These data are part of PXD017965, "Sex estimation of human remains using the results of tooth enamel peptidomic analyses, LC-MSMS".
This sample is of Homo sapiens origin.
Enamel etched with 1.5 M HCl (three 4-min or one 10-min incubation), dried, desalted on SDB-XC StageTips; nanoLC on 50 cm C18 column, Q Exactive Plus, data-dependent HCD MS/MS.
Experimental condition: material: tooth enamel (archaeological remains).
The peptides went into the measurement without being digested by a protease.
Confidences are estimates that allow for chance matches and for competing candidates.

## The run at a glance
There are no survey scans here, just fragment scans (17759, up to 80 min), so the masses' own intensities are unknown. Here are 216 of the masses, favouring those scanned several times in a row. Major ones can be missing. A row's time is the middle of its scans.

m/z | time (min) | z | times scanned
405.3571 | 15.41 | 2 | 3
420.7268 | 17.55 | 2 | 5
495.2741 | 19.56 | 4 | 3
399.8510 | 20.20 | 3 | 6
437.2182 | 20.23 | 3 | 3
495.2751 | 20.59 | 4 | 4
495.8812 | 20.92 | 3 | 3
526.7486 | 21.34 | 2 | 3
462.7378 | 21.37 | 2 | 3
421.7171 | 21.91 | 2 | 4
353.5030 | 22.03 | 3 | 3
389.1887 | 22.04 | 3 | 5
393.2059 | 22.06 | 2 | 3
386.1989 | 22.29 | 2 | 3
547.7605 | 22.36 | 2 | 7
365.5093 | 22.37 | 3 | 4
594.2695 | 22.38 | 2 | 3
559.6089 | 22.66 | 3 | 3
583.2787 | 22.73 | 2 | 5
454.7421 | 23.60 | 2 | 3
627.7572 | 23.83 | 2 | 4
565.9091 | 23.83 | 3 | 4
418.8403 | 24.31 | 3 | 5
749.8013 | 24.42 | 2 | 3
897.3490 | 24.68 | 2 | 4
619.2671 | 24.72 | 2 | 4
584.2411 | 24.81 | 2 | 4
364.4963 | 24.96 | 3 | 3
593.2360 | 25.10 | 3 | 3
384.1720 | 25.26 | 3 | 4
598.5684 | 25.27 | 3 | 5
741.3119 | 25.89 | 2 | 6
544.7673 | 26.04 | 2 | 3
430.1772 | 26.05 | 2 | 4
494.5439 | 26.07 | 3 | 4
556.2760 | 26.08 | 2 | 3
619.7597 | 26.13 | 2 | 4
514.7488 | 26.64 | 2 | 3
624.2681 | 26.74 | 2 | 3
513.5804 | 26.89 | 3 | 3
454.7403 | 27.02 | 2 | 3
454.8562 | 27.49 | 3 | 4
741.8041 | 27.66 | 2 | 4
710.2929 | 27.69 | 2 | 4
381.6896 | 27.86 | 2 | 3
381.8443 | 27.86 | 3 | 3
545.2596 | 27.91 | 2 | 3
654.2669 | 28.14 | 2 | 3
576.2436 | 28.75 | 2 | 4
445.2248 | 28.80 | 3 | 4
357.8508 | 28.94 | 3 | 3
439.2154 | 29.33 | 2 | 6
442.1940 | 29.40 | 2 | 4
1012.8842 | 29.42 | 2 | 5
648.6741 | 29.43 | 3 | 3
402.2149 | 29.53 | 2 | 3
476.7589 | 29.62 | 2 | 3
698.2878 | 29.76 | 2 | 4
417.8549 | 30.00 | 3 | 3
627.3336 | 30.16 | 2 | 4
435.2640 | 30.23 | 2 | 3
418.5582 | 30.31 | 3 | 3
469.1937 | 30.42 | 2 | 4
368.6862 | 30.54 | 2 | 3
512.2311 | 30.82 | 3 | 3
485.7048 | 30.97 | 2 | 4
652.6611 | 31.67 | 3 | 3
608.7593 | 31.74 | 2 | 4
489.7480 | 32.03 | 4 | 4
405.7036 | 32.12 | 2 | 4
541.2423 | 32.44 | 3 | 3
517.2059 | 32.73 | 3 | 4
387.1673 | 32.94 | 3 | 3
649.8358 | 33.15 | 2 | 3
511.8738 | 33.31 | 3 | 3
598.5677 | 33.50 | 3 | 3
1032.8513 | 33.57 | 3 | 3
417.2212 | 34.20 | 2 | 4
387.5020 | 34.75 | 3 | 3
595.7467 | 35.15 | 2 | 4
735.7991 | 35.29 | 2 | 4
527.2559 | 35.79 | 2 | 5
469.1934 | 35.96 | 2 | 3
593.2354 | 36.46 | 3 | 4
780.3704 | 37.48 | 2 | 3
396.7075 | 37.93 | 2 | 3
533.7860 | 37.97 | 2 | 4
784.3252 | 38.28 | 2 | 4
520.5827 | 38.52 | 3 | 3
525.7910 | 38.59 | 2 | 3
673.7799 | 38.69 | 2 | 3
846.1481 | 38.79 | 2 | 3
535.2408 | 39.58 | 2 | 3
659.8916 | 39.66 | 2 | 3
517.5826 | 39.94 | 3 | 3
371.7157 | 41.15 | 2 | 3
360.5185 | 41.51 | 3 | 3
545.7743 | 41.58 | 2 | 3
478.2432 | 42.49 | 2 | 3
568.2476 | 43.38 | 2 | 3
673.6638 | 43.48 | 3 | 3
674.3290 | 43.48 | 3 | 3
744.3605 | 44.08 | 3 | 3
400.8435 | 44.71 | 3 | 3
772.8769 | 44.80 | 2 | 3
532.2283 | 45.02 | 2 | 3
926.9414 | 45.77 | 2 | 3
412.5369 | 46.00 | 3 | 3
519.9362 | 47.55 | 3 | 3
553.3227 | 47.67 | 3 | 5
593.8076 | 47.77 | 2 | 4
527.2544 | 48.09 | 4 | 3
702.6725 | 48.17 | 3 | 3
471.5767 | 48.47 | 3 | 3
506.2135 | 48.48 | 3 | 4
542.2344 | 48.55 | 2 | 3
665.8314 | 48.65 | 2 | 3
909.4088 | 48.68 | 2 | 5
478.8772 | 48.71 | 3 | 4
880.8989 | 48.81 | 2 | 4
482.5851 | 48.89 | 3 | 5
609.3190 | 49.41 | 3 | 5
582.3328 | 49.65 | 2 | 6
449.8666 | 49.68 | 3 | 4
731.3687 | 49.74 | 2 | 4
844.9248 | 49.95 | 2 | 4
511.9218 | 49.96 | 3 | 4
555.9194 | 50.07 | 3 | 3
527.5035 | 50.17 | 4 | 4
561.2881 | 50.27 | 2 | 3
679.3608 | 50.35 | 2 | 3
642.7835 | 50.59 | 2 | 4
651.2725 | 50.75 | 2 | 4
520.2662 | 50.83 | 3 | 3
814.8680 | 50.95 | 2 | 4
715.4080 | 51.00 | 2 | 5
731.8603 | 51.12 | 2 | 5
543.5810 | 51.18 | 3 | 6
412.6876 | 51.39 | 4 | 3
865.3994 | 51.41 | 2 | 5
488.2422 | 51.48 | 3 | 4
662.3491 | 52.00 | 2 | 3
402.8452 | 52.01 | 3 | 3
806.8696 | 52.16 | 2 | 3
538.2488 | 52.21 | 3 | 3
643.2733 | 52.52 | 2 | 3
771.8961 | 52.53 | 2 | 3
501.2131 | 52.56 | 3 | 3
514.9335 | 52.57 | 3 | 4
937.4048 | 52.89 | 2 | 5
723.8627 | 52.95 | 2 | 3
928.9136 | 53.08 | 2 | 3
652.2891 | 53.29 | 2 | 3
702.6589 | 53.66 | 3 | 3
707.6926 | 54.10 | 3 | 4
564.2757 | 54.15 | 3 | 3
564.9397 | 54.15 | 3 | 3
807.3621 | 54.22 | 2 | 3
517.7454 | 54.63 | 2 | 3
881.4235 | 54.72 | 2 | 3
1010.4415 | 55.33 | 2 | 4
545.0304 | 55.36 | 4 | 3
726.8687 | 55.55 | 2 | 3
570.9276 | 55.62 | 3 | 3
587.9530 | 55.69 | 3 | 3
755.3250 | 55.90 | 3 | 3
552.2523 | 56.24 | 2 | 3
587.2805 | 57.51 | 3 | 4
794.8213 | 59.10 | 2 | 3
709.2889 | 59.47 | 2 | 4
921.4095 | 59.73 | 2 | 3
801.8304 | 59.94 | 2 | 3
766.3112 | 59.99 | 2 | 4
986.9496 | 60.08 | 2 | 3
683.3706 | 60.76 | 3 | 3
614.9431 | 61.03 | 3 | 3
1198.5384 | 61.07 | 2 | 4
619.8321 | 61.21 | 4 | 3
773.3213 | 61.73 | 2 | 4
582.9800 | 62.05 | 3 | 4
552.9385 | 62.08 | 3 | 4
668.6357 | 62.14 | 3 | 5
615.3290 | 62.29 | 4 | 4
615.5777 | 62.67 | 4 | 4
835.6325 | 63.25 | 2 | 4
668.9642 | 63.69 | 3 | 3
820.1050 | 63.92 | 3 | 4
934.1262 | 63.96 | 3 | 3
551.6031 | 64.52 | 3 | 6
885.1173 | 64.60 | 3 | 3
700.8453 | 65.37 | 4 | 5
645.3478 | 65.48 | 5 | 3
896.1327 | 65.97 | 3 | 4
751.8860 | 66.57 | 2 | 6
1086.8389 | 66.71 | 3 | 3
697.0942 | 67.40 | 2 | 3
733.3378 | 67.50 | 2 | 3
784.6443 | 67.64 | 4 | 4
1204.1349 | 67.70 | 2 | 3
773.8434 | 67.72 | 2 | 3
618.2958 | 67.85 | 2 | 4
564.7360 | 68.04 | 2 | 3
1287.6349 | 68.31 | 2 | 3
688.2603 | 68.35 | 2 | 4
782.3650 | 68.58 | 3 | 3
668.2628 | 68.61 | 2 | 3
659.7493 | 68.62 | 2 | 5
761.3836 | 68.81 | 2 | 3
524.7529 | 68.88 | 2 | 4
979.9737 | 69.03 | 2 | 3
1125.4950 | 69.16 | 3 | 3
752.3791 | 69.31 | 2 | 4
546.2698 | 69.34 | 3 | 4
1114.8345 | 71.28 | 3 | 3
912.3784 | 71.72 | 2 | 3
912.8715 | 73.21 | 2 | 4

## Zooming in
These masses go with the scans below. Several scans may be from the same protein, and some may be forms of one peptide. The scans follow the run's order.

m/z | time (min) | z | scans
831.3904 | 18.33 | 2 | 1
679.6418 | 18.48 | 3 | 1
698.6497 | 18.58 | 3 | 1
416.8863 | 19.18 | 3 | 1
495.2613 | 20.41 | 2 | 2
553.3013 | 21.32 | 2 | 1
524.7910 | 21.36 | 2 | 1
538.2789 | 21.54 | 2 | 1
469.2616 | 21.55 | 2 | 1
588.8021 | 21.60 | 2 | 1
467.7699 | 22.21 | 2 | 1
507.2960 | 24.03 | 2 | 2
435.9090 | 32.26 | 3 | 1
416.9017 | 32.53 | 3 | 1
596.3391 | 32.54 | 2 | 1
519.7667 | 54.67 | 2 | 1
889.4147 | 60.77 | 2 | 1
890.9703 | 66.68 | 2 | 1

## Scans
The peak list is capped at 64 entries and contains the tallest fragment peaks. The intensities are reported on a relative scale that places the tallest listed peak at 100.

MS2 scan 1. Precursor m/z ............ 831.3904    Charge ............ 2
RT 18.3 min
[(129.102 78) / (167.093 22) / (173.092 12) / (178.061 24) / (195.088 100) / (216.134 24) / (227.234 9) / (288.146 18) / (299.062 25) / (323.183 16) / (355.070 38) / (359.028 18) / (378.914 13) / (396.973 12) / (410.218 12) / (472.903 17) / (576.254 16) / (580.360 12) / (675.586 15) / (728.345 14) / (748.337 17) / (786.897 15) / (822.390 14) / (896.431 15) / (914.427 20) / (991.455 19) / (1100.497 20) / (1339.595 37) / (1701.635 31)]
Best match: GHKSSSSGSVGESSSKGP
Chance of being right: 90%
Competing matches: none close
Peak annotations:
| m/z | ion |
|---|---|
| 195.088 | b2 |
| 1339.595 | y15 |
| 216.134 | internal-KS |
| 167.093 | a2 |
| 914.427 | b10 |
| 1100.497 | b12 |
| 991.455 | y11 |
| 748.337 | y8 |
| 323.183 | b3 |
| 896.431 | b10-18 |
| 822.390 | p-18^2 |
| 728.345 | b8 |
| 173.092 | y2 |
| 410.218 | b4 |

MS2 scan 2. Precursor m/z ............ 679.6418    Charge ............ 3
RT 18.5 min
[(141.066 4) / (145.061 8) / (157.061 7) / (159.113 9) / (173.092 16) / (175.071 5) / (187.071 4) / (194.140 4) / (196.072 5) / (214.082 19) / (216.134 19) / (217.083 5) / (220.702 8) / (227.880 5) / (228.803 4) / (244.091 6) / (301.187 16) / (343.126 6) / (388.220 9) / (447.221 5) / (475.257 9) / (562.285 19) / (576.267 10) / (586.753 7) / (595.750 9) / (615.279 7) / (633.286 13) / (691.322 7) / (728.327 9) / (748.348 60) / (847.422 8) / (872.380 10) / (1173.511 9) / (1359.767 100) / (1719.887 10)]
Best match: GSSSGGHKSSSSGSVGESSSKGP
Chance of being right: 90%
Competing matches: none close
Peak annotations:
| m/z | ion |
|---|---|
| 748.348 | y8 |
| 216.134 | internal-KS |
| 562.285 | y6 |
| 214.082 | b3-18 |
| 173.092 | y2 |
| 301.187 | y3 |
| 872.380 | b10 |
| 475.257 | y5 |
| 388.220 | y4 |
| 595.750 | b14^2 |
| 847.422 | y9 |
| 145.061 | b2 |
| 157.061 | internal-SS-18 |
| 691.322 | y7 |
| 586.753 | b14-18^2 |
| 217.083 | internal-ES |
| 175.071 | internal-SS |
| 187.071 | internal-GE |

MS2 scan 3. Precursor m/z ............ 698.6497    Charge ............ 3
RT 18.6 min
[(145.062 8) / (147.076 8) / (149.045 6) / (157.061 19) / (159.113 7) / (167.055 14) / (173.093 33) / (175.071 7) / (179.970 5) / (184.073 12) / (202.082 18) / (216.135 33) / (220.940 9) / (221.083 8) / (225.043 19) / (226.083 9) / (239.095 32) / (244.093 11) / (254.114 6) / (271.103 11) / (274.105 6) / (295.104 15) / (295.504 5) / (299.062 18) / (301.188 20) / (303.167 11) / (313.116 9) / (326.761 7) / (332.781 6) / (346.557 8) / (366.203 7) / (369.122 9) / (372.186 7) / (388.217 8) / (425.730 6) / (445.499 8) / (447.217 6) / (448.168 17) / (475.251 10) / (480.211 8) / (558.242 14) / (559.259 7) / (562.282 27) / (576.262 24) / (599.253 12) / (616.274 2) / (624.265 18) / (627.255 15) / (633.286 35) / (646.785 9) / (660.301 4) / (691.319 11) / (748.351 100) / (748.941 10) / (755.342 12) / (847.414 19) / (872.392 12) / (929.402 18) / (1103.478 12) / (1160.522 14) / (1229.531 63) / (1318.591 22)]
Against scan 2, the neutral mass is about 57.02 Da heavier. Recurring here: scan 2's y2, y3, y4, y5, y6, y7, y8 and y9. Shifted by that mass, divided by the ion's charge: that scan's b2 to 202.082 (b3 here), b10 to 929.402 (b11 here), b14^2 to 624.265 (b15^2 here).
Best match: GGSSSGGHKSSSSGSVGESSSKGP
Chance of being right: 99%
Competing matches: none close
Peak annotations:
| m/z | ion |
|---|---|
| 748.351 | y8 |
| 1229.531 | b15-18 |
| 173.093 | y2 |
| 216.135 | internal-KS |
| 562.282 | y6 |
| 301.188 | y3 |
| 847.414 | y9 |
| 157.061 | internal-SS-18 |
| 202.082 | b3 |
| 624.265 | b15^2 |
| 929.402 | b11 |
| 627.255 | b8 |
| 184.073 | b3-18 |
| 755.342 | b9 |
| 599.253 | a8 |
| 1103.478 | b13 |
| 271.103 | b4-18 |
| 303.167 | internal-KSS |
| 691.319 | y7 |
| 475.251 | y5 |
| 147.076 | internal-SS-28 |
| 388.217 | y4 |
| 145.062 | internal-GS |
| 175.071 | internal-SS |
| 274.105 | internal-GES |

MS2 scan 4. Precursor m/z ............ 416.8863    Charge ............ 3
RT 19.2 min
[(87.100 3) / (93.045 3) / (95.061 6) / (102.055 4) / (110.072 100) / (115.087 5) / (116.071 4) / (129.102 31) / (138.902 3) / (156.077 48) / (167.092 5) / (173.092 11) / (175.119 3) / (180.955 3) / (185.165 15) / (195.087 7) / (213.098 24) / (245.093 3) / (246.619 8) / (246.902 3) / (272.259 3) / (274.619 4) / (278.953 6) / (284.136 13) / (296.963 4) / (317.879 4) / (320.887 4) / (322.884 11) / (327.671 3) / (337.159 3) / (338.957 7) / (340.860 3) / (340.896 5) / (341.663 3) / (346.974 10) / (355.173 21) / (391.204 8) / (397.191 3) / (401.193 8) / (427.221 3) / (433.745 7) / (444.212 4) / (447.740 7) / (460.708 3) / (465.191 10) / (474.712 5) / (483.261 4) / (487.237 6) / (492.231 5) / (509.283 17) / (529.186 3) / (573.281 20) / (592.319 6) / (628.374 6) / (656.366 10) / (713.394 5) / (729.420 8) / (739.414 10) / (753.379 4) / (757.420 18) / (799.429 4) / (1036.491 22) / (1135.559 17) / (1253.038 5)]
Best match: LVARSETHAAGH
Chance of being right: 99%
Competing matches: none close
Peak annotations:
| m/z | ion |
|---|---|
| 110.072 | imm(H) |
| 156.077 | y1 |
| 213.098 | y2 |
| 1036.491 | y10 |
| 355.173 | y4 |
| 757.420 | b7 |
| 1135.559 | y11 |
| 185.165 | a2 |
| 284.136 | y3 |
| 739.414 | b7-18 |
| 656.366 | b6 |
| 246.619 | y5^2 |
| 729.420 | a7 |
| 447.740 | b8^2 |
| 195.087 | y2-18 |
| 628.374 | a6 |
| 492.231 | y5 |
| 102.055 | imm(E) |
| 483.261 | b9^2 |
| 337.159 | y4-18 |

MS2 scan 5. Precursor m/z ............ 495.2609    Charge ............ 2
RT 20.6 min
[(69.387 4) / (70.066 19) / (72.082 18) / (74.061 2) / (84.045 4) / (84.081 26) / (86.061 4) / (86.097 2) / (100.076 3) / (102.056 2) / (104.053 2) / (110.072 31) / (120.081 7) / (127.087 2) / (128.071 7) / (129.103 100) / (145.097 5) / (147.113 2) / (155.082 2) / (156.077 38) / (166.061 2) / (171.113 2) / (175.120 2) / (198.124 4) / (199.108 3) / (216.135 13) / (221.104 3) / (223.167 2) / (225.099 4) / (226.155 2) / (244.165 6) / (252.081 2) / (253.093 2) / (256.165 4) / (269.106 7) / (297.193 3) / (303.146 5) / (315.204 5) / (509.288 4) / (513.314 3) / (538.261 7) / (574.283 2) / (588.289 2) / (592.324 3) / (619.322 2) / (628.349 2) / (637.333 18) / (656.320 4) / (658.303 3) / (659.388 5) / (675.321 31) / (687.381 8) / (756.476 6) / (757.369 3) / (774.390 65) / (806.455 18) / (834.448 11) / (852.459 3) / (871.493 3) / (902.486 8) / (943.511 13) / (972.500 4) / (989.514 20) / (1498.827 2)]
Best match: SKVSREFH
Chance of being right: 99%
Competing matches: none close
Peak annotations:
| m/z | ion |
|---|---|
| 774.390 | y6 |
| 156.077 | y1 |
| 675.321 | y5 |
| 110.072 | imm(H) |
| 84.081 | imm(K-17) |
| 989.514 | p |
| 806.455 | a7 |
| 72.082 | imm(V) |
| 216.135 | b2 |
| 834.448 | b7 |
| 687.381 | b6 |
| 902.486 | y7 |
| 120.081 | imm(F) |
| 659.388 | a6 |
| 315.204 | b3 |
| 303.146 | y2 |
| 198.124 | b2-18 |
| 84.045 | imm(E-18) |
| 757.369 | y6-17 |
| 297.193 | b3-18 |
| 199.108 | b2-17 |
| 102.056 | imm(E) |
| 588.289 | y4 |

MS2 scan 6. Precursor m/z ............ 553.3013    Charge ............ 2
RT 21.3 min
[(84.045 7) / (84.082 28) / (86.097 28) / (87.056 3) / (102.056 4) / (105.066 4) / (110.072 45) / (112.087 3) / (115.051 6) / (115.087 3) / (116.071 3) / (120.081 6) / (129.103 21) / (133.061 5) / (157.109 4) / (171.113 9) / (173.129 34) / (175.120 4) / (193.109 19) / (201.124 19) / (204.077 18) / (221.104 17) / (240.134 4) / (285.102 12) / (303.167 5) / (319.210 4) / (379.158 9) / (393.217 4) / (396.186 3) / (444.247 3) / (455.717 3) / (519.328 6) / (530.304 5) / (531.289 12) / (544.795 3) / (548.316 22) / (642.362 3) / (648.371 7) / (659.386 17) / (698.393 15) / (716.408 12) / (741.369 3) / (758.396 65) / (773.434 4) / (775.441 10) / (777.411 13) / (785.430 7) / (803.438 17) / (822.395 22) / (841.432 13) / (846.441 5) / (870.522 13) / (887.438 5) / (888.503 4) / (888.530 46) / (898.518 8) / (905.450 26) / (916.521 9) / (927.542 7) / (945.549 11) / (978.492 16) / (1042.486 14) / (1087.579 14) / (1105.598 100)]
Best match: RISSSKGSLGGG
Chance of being right: 99%
Competing matches: none close
Peak annotations:
| m/z | ion |
|---|---|
| 1105.598 | p |
| 888.530 | a9 |
| 84.082 | imm(K-17) |
| 86.097 | imm(L/I) |
| 803.438 | b8 |
| 659.386 | b6 |
| 698.393 | b7-18 |
| 716.408 | b7 |
| 531.289 | b5 |
| 775.441 | a8 |
| 916.521 | b9 |
| 898.518 | b9-18 |
| 785.430 | b8-18 |
| 115.051 | y2-18 |
| 303.167 | y4 |
| 133.061 | y2 |
| 393.217 | b8-18^2 |
| 544.795 | p-17^2 |
| 112.087 | imm(R-17) |
| 642.362 | b6-17 |

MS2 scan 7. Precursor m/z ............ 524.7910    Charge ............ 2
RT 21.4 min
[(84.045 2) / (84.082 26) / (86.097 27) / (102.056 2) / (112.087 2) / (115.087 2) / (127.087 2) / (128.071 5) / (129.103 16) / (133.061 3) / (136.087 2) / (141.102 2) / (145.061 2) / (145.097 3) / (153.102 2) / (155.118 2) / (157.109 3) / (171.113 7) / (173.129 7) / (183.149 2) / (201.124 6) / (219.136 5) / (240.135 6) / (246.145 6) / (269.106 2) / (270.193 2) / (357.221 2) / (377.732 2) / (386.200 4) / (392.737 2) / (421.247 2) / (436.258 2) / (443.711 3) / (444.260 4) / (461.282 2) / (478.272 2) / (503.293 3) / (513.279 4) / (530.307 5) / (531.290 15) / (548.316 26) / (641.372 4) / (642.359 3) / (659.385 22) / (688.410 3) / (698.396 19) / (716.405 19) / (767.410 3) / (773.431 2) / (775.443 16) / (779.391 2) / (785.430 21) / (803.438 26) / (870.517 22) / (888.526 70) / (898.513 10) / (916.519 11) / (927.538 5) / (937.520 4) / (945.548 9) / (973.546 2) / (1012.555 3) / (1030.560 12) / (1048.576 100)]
Relative to scan 6, the neutral mass is about 57.02 Da lighter. Shared peaks include that scan's b5, b6, b7, b8, b9 and y2. Moved by the same mass: scan 6's y4 to 246.145 (y3 here).
Best match: RISSSKGSLGG
Chance of being right: 99%
Competing matches: none close
Peak annotations:
| m/z | ion |
|---|---|
| 1048.576 | p |
| 888.526 | a9 |
| 86.097 | imm(L/I) |
| 84.082 | imm(K-17) |
| 803.438 | b8 |
| 659.385 | b6 |
| 785.430 | b8-18 |
| 716.405 | b7 |
| 698.396 | b7-18 |
| 775.443 | a8 |
| 531.290 | b5 |
| 916.519 | b9 |
| 898.513 | b9-18 |
| 945.548 | a10 |
| 246.145 | y3 |
| 444.260 | b4 |
| 641.372 | b6-18 |
| 513.279 | b5-18 |
| 642.359 | b6-17 |
| 503.293 | a5 |
| 133.061 | y2 |
| 688.410 | a7 |
| 973.546 | b10 |
| 357.221 | b3 |
| 779.391 | y9 |
| 112.087 | imm(R-17) |
| 478.272 | b10-18^2 |
| 270.193 | b2 |

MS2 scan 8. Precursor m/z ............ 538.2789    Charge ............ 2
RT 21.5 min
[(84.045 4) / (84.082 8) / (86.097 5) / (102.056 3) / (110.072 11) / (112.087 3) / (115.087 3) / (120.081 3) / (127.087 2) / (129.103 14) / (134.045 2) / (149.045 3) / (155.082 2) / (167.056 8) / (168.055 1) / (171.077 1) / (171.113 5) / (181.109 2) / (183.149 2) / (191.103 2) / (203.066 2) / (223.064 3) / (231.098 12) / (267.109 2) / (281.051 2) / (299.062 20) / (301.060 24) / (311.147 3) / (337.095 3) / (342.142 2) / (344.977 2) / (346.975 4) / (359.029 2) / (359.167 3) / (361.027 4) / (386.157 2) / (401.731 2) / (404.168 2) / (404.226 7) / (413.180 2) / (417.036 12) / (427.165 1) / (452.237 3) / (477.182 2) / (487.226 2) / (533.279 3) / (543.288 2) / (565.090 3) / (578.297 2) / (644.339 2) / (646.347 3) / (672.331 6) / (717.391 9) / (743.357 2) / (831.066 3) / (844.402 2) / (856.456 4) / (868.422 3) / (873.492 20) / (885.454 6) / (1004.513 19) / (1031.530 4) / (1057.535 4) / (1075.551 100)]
Best match: SDRAIEGRTA
Chance of being right: 99%
Competing matches: none close
Peak annotations:
| m/z | ion |
|---|---|
| 1075.551 | p |
| 873.492 | y8 |
| 717.391 | y7 |
| 404.226 | y4 |
| 885.454 | b8 |
| 672.331 | b6 |
| 86.097 | imm(L/I) |
| 856.456 | y8-17 |
| 84.045 | imm(E-18) |
| 102.056 | imm(E) |
| 646.347 | y6 |
| 359.167 | b3 |
| 112.087 | imm(R-17) |
| 868.422 | b8-17 |
| 413.180 | b4-17 |
| 543.288 | b5 |
| 191.103 | y2 |
| 342.142 | b3-17 |
| 203.066 | b2 |
| 644.339 | a6 |

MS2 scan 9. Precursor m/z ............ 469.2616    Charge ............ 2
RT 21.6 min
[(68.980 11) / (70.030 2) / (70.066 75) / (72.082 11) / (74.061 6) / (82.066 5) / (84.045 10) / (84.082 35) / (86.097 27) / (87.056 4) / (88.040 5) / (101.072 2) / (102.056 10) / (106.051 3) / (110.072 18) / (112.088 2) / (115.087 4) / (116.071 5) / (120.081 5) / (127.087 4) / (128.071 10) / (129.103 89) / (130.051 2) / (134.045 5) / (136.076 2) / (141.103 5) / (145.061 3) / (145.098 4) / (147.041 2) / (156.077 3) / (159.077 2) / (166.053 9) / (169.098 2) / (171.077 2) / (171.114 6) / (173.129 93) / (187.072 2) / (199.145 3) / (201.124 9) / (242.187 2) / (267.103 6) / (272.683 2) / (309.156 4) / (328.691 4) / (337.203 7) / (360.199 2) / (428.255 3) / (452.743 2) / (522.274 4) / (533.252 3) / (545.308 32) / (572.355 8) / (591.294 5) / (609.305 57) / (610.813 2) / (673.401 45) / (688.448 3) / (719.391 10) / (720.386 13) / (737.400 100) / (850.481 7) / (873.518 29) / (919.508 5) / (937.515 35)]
Best match: SLKSRVTM(ox)
Chance of being right: 99%
Competing matches: none close
Peak annotations:
| m/z | ion |
|---|---|
| 737.400 | y6 |
| 173.129 | a2 |
| 609.305 | y5 |
| 673.401 | y6-64 |
| 937.515 | p |
| 84.082 | imm(K-17) |
| 545.308 | y5-64 |
| 86.097 | imm(L/I) |
| 72.082 | imm(V) |
| 719.391 | y6-18 |
| 102.056 | y1-64 |
| 166.053 | y1 |
| 201.124 | b2 |
| 572.355 | b5 |
| 850.481 | y7 |
| 74.061 | imm(T) |
| 267.103 | y2 |
| 591.294 | y5-18 |
| 522.274 | y4 |
| 112.088 | imm(R-17) |
| 360.199 | y6-18^2 |

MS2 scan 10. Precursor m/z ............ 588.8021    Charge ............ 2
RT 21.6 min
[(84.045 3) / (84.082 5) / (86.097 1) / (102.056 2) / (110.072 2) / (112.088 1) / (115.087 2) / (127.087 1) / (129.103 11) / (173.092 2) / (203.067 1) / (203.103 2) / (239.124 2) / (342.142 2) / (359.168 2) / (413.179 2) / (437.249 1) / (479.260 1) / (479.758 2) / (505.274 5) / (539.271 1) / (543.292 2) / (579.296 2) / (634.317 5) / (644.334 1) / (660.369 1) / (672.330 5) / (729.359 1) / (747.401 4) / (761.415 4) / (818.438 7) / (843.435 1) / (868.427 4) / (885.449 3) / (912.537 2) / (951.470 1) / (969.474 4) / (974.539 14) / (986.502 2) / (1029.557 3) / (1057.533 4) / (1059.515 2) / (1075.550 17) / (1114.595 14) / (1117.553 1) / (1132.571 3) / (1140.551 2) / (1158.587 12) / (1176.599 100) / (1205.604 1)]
Relative to scan 8, the neutral mass is about 101.05 Da heavier. Recurring here: scan 8's b2, b3, b5, b6 and b8. Shifted by that mass: that scan's y4 to 505.274 (y5 here), y6 to 747.401 (y7 here), y7 to 818.438 (y8 here), y8 to 974.539 (y9 here).
Best match: SDRAIEGRTAT
Chance of being right: 99%
Competing matches: none close
Peak annotations:
| m/z | ion |
|---|---|
| 1176.599 | p |
| 974.539 | y9 |
| 818.438 | y8 |
| 505.274 | y5 |
| 672.330 | b6 |
| 634.317 | y6 |
| 969.474 | b9-17 |
| 747.401 | y7 |
| 1057.533 | b10 |
| 868.427 | b8-17 |
| 885.449 | b8 |
| 84.045 | imm(E-18) |
| 359.168 | b3 |
| 413.179 | b4-17 |
| 102.056 | y1-18 |
| 543.292 | b5 |
| 342.142 | b3-17 |
| 986.502 | b9 |
| 173.092 | y2-18 |
| 203.067 | b2 |
| 112.088 | imm(R-17) |
| 729.359 | b7 |
| 86.097 | imm(L/I) |
| 479.260 | y9-17^2 |
| 644.334 | a6 |

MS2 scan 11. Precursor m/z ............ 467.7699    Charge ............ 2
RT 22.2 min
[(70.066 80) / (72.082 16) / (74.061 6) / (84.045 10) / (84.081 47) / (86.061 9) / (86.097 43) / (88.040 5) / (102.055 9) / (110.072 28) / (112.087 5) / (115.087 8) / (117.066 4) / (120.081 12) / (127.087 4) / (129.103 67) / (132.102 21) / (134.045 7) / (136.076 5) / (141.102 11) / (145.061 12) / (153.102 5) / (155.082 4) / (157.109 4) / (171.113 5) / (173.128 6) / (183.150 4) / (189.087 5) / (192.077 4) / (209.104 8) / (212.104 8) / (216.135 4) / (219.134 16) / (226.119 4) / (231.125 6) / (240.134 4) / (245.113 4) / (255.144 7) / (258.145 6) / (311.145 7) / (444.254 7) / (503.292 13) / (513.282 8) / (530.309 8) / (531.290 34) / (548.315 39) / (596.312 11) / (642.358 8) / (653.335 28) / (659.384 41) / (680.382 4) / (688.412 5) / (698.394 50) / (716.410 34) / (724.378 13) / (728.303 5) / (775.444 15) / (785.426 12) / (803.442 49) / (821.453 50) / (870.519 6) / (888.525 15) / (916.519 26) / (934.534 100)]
Against scan 7, the neutral mass is about 114.04 Da lighter. The peaks in common include that scan's b4, b5, b6, b7 and b8. Shifted by that mass: scan 7's y3 to 132.102 (y1 here).
Best match: RISSSKGSL
Chance of being right: 98%
Competing matches: none close
Peak annotations:
| m/z | ion |
|---|---|
| 934.534 | p |
| 698.394 | b7-18 |
| 803.442 | b8 |
| 84.081 | imm(K-17) |
| 86.097 | imm(L/I) |
| 659.384 | b6 |
| 531.290 | b5 |
| 716.410 | b7 |
| 132.102 | y1 |
| 219.134 | y2 |
| 775.444 | a8 |
| 503.292 | a5 |
| 785.426 | b8-18 |
| 642.358 | b6-17 |
| 513.282 | b5-18 |
| 444.254 | b4 |
| 258.145 | y3-18 |
| 688.412 | a7 |
| 112.087 | imm(R-17) |

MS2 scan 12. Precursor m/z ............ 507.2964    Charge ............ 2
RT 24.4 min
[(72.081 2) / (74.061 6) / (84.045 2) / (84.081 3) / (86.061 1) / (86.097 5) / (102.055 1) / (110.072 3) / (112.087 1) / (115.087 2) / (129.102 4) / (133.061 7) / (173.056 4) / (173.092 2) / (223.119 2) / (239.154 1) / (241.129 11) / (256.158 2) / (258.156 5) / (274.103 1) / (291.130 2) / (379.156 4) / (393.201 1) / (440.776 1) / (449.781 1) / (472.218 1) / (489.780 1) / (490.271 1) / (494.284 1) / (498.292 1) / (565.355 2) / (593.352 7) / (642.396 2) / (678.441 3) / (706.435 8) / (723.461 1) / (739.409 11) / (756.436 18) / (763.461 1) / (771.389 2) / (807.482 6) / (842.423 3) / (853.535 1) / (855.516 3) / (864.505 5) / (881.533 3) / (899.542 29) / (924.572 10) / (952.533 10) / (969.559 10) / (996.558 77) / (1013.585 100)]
Best match: TRPRVLTGN
Chance of being right: 80%
Competing matches: none close
Peak annotations:
| m/z | ion |
|---|---|
| 1013.585 | p |
| 756.436 | y7 |
| 739.409 | y7-17 |
| 241.129 | b2-17 |
| 706.435 | b6-17 |
| 133.061 | y1 |
| 593.352 | b5-17 |
| 74.061 | a1 |
| 807.482 | b7-17 |
| 864.505 | b8-17 |
| 258.156 | b2 |
| 86.097 | imm(L/I) |
| 173.056 | y2-17 |
| 881.533 | b8 |
| 72.081 | imm(V) |
| 256.158 | b4^2 |
| 291.130 | y3 |
| 853.535 | a8 |
| 274.103 | y3-17 |
| 498.292 | p-18^2 |
| 112.087 | imm(R-17) |
| 494.284 | b4-17 |
| 723.461 | b6 |

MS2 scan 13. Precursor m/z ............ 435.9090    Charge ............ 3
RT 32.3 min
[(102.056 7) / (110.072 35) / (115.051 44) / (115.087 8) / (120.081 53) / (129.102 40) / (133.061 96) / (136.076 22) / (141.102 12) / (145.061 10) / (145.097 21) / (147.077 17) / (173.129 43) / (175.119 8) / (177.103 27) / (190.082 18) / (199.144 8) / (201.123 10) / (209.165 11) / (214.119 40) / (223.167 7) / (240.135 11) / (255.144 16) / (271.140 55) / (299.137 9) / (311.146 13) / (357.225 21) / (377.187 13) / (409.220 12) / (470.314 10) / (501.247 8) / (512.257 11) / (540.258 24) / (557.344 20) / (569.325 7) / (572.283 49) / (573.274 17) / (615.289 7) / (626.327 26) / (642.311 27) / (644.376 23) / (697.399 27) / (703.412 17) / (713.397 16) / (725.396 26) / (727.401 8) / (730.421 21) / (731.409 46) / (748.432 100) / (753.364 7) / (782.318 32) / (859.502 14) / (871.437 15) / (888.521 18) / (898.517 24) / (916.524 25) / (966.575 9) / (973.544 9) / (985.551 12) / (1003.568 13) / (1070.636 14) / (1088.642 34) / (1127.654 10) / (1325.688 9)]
Relative to scan 6, this peptide measures about 200.12 Da heavier. Shared peaks include scan 6's y2. Moved by the same mass: scan 6's b5 to 731.409 (b7 here), b6 to 859.502 (b8 here), b7 to 916.524 (b9 here), b8 to 1003.568 (b10 here).
Best match: SLRISSSKGSLGGG
Chance of being right: 99%
Competing matches: none close
Peak annotations:
| m/z | ion |
|---|---|
| 133.061 | y2 |
| 731.409 | b7 |
| 115.051 | y2-18 |
| 173.129 | a2 |
| 916.524 | b9 |
| 898.517 | b9-18 |
| 644.376 | b6 |
| 357.225 | b3 |
| 557.344 | b5 |
| 190.082 | y3 |
| 703.412 | a7 |
| 713.397 | b7-18 |
| 859.502 | b8 |
| 1003.568 | b10 |
| 985.551 | b10-18 |
| 470.314 | b4 |
| 201.123 | b2 |

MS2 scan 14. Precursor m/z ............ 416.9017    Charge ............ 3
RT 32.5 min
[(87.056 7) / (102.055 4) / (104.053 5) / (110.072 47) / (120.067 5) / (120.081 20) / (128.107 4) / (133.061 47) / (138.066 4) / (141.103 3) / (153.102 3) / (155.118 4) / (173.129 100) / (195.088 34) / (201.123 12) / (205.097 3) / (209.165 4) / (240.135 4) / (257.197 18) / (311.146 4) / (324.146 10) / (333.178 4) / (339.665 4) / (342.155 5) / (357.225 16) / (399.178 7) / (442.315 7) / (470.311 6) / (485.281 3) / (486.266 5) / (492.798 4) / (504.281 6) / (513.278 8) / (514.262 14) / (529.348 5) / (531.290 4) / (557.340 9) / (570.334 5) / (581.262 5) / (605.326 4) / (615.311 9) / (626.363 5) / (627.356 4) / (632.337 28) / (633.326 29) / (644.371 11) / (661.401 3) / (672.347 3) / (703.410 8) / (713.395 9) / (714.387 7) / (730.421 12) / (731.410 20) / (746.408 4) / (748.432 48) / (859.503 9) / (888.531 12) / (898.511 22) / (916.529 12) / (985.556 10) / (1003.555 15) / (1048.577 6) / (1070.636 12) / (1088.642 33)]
Against scan 13, this peptide measures about 57.02 Da lighter. Shared peaks include scan 13's b4, b5, b6, b7, b8, b9, b10 and y2.
Best match: SLRISSSKGSLGG
Chance of being right: 99%
Competing matches: none close
Peak annotations:
| m/z | ion |
|---|---|
| 173.129 | a2 |
| 133.061 | y2 |
| 898.511 | b9-18 |
| 731.410 | b7 |
| 357.225 | b3 |
| 1003.555 | b10 |
| 888.531 | a9 |
| 201.123 | b2 |
| 916.529 | b9 |
| 644.371 | b6 |
| 985.556 | b10-18 |
| 859.503 | b8 |
| 713.395 | b7-18 |
| 557.340 | b5 |
| 703.410 | a7 |
| 442.315 | a4 |
| 714.387 | b7-17 |
| 470.311 | b4 |
| 1048.577 | y11 |
| 626.363 | b6-18 |
| 529.348 | a5 |
| 333.178 | y4 |
| 605.326 | y7 |

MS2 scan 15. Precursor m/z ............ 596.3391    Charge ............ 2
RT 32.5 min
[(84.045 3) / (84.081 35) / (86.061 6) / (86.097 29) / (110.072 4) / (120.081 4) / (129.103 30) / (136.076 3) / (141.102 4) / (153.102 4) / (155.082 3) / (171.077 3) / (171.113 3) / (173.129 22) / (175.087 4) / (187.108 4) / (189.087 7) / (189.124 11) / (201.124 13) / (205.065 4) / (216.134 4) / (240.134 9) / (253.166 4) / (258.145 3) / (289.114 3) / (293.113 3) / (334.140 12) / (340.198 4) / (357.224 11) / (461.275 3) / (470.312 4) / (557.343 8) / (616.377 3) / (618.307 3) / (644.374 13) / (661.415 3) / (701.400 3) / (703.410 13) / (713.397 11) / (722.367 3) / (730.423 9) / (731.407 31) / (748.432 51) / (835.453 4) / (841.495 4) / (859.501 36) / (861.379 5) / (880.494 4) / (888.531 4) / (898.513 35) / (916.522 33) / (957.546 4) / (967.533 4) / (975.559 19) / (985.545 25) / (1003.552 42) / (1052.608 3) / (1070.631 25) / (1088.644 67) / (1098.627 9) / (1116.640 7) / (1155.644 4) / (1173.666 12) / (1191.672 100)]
Against scan 14, the neutral mass is about 57.02 Da lighter. The peaks in common include scan 14's b3, b4, b5, b6, b7, b8, b9 and b10.
Best match: SLRISSSKGSLG
Chance of being right: 99%
Competing matches: none close
Peak annotations:
| m/z | ion |
|---|---|
| 1191.672 | p |
| 1088.644 | a11 |
| 1003.552 | b10 |
| 859.501 | b8 |
| 84.081 | imm(K-17) |
| 898.513 | b9-18 |
| 916.522 | b9 |
| 731.407 | b7 |
| 86.097 | imm(L/I) |
| 985.545 | b10-18 |
| 173.129 | a2 |
| 975.559 | a10 |
| 201.124 | b2 |
| 644.374 | b6 |
| 703.410 | a7 |
| 713.397 | b7-18 |
| 357.224 | b3 |
| 189.124 | y2 |
| 1098.627 | b11-18 |
| 557.343 | b5 |
| 1116.640 | b11 |
| 835.453 | y9 |
| 841.495 | b8-18 |
| 340.198 | b3-17 |
| 470.312 | b4 |
| 216.134 | internal-SK |
| 888.531 | a9 |
| 171.113 | y2-18 |
| 722.367 | y8 |
| 461.275 | y5 |
| 616.377 | a6 |
| 258.145 | y3-18 |
| 618.307 | y7-17 |

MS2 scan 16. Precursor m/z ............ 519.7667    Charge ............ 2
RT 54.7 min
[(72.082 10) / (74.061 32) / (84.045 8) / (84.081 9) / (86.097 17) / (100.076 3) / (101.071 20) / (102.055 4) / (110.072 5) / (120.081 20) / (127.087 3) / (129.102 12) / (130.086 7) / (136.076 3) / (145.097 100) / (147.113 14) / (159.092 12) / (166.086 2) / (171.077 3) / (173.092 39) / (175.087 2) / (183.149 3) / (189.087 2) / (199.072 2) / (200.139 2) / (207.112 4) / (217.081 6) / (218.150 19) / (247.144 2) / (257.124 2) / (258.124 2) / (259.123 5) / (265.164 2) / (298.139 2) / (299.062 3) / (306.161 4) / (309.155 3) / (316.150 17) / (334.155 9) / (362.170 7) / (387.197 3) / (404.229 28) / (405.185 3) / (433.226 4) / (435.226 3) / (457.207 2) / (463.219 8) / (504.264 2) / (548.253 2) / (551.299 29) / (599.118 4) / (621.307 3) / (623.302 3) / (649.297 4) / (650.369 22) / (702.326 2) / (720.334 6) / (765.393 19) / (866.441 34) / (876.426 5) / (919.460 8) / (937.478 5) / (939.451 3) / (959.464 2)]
Best match: TATDVFWAK
Chance of being right: 99%
Competing matches: none close
Peak annotations:
| m/z | ion |
|---|---|
| 145.097 | a2 |
| 173.092 | b2 |
| 866.441 | y7 |
| 74.061 | a1 |
| 551.299 | y4 |
| 404.229 | y3 |
| 650.369 | y5 |
| 120.081 | imm(F) |
| 765.393 | y6 |
| 218.150 | y2 |
| 316.150 | internal-TDV |
| 147.113 | y1 |
| 129.102 | y1-18 |
| 159.092 | imm(W) |
| 72.082 | imm(V) |
| 84.081 | imm(K-17) |
| 334.155 | internal-FW |
| 463.219 | internal-TDVF |
| 919.460 | y8-18 |
| 130.086 | y1-17 |
| 362.170 | internal-DVF |
| 217.081 | internal-TD |
| 937.478 | y8 |
| 433.226 | internal-VFW |
| 306.161 | internal-FW-28 |
| 189.087 | internal-TD-28 |
| 199.072 | internal-TD-18 |
| 258.124 | internal-WA |
| 200.139 | y2-18 |
| 504.264 | internal-VFWA |
| 548.253 | internal-DVFW |
| 247.144 | internal-VF |
| 298.139 | internal-TDV-18 |

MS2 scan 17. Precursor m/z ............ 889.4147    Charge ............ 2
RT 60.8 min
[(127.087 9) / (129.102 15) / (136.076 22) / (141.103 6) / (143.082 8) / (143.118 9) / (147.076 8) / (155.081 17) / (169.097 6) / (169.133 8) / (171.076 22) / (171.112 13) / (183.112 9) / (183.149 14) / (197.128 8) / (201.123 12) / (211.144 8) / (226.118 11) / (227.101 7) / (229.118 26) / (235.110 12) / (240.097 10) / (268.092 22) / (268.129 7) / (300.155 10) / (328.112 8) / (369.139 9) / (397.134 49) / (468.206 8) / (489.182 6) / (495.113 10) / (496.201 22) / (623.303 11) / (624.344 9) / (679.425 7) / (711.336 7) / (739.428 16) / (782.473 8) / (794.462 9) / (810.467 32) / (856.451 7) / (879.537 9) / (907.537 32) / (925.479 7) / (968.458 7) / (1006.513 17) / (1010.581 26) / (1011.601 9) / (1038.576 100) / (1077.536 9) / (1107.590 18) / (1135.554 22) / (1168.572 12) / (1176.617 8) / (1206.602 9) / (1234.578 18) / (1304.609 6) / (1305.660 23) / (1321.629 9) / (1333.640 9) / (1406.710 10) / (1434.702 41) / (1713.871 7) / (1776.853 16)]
Best match: none found

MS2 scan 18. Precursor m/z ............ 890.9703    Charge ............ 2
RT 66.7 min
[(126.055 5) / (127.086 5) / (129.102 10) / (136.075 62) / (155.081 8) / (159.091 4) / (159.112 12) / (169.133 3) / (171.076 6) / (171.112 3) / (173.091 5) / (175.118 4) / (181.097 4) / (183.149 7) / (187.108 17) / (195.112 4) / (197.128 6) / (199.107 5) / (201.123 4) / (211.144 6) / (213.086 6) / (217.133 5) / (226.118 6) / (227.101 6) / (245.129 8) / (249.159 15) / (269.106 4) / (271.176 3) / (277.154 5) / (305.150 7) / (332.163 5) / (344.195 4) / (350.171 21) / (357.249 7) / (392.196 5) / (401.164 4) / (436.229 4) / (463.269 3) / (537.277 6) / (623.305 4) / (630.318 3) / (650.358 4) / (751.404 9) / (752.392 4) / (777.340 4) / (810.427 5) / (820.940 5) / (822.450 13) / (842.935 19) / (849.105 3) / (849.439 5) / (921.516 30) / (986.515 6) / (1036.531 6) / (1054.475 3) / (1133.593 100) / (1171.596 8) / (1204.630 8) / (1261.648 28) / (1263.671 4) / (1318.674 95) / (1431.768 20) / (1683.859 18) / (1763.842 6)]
Best match: SVYIGGAPDVATLTGGRF
Chance of being right: 90%
Competing matches: none close
Peak annotations:
| m/z | ion |
|---|---|
| 1133.593 | y11 |
| 1318.674 | y14 |
| 136.075 | imm(Y) |
| 921.516 | y9 |
| 1261.648 | y13 |
| 350.171 | b3 |
| 1431.768 | y15 |
| 187.108 | b2 |
| 249.159 | internal-YI-28 |
| 822.450 | y8 |
| 159.112 | a2 |
| 751.404 | y7 |
| 155.081 | internal-AT-18 |
| 1204.630 | y12 |
| 226.118 | internal-GAP |
| 537.277 | y5 |
| 1036.531 | y10 |
| 213.086 | internal-PD |
| 173.091 | internal-AT |
| 277.154 | internal-YI |
| 332.163 | b3-18 |
| 650.358 | y6 |
| 436.229 | y4 |
| 171.112 | internal-IG |
| 630.318 | b7-18 |

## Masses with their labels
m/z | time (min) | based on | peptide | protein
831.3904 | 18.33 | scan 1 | GHKSSSSGSVGESSSKGP | KRT10 (or a close relative), a contaminant
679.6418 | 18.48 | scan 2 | GSSSGGHKSSSSGSVGESSSKGP | KRT10 (or a close relative), a contaminant
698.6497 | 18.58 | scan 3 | GGSSSGGHKSSSSGSVGESSSKGP | KRT10 (or a close relative), a contaminant
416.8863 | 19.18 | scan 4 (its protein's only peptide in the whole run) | LVARSETHAAGH | CHGB (rests on one peptide)
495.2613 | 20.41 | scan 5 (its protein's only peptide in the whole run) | SKVSREFH | SPP1 (rests on one peptide)
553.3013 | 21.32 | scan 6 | RISSSKGSLGGG | KRT10 (or a close relative), a contaminant
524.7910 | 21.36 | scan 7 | RISSSKGSLGG | KRT10 (or a close relative), a contaminant
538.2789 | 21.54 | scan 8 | SDRAIEGRTA | F2
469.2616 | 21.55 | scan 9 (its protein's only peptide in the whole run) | SLKSRVTM(ox) | IGHV4-28 (rests on one peptide)
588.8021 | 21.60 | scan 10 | SDRAIEGRTAT | F2
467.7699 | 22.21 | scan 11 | RISSSKGSL | KRT10 (or a close relative), a contaminant
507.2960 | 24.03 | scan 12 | TRPRVLTGN (uncertain) | SERPINF1, if the peptide is right
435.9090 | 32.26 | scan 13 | SLRISSSKGSLGGG | KRT10 (or a close relative), a contaminant
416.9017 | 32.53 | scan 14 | SLRISSSKGSLGG | KRT10 (or a close relative), a contaminant
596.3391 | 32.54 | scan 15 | SLRISSSKGSLG | KRT10 (or a close relative), a contaminant
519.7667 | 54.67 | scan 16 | TATDVFWAK | F2
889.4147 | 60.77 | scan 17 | no label | -
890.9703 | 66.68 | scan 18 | SVYIGGAPDVATLTGGRF | HSPG2

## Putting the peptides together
- Scans 1, 2, 3, 6, 7, 11, 13, 14 and 15: 9 peptides of Keratin, type I cytoskeletal 10 (KRT10, P13645), a common contaminant. These scans cover residues 33-46 and 559-582 of its 584 residues.
- Scans 8, 10 and 16: 3 peptides of Prothrombin (F2, P00734). These scans cover residues 78-86 and 307-317 of its 622 residues.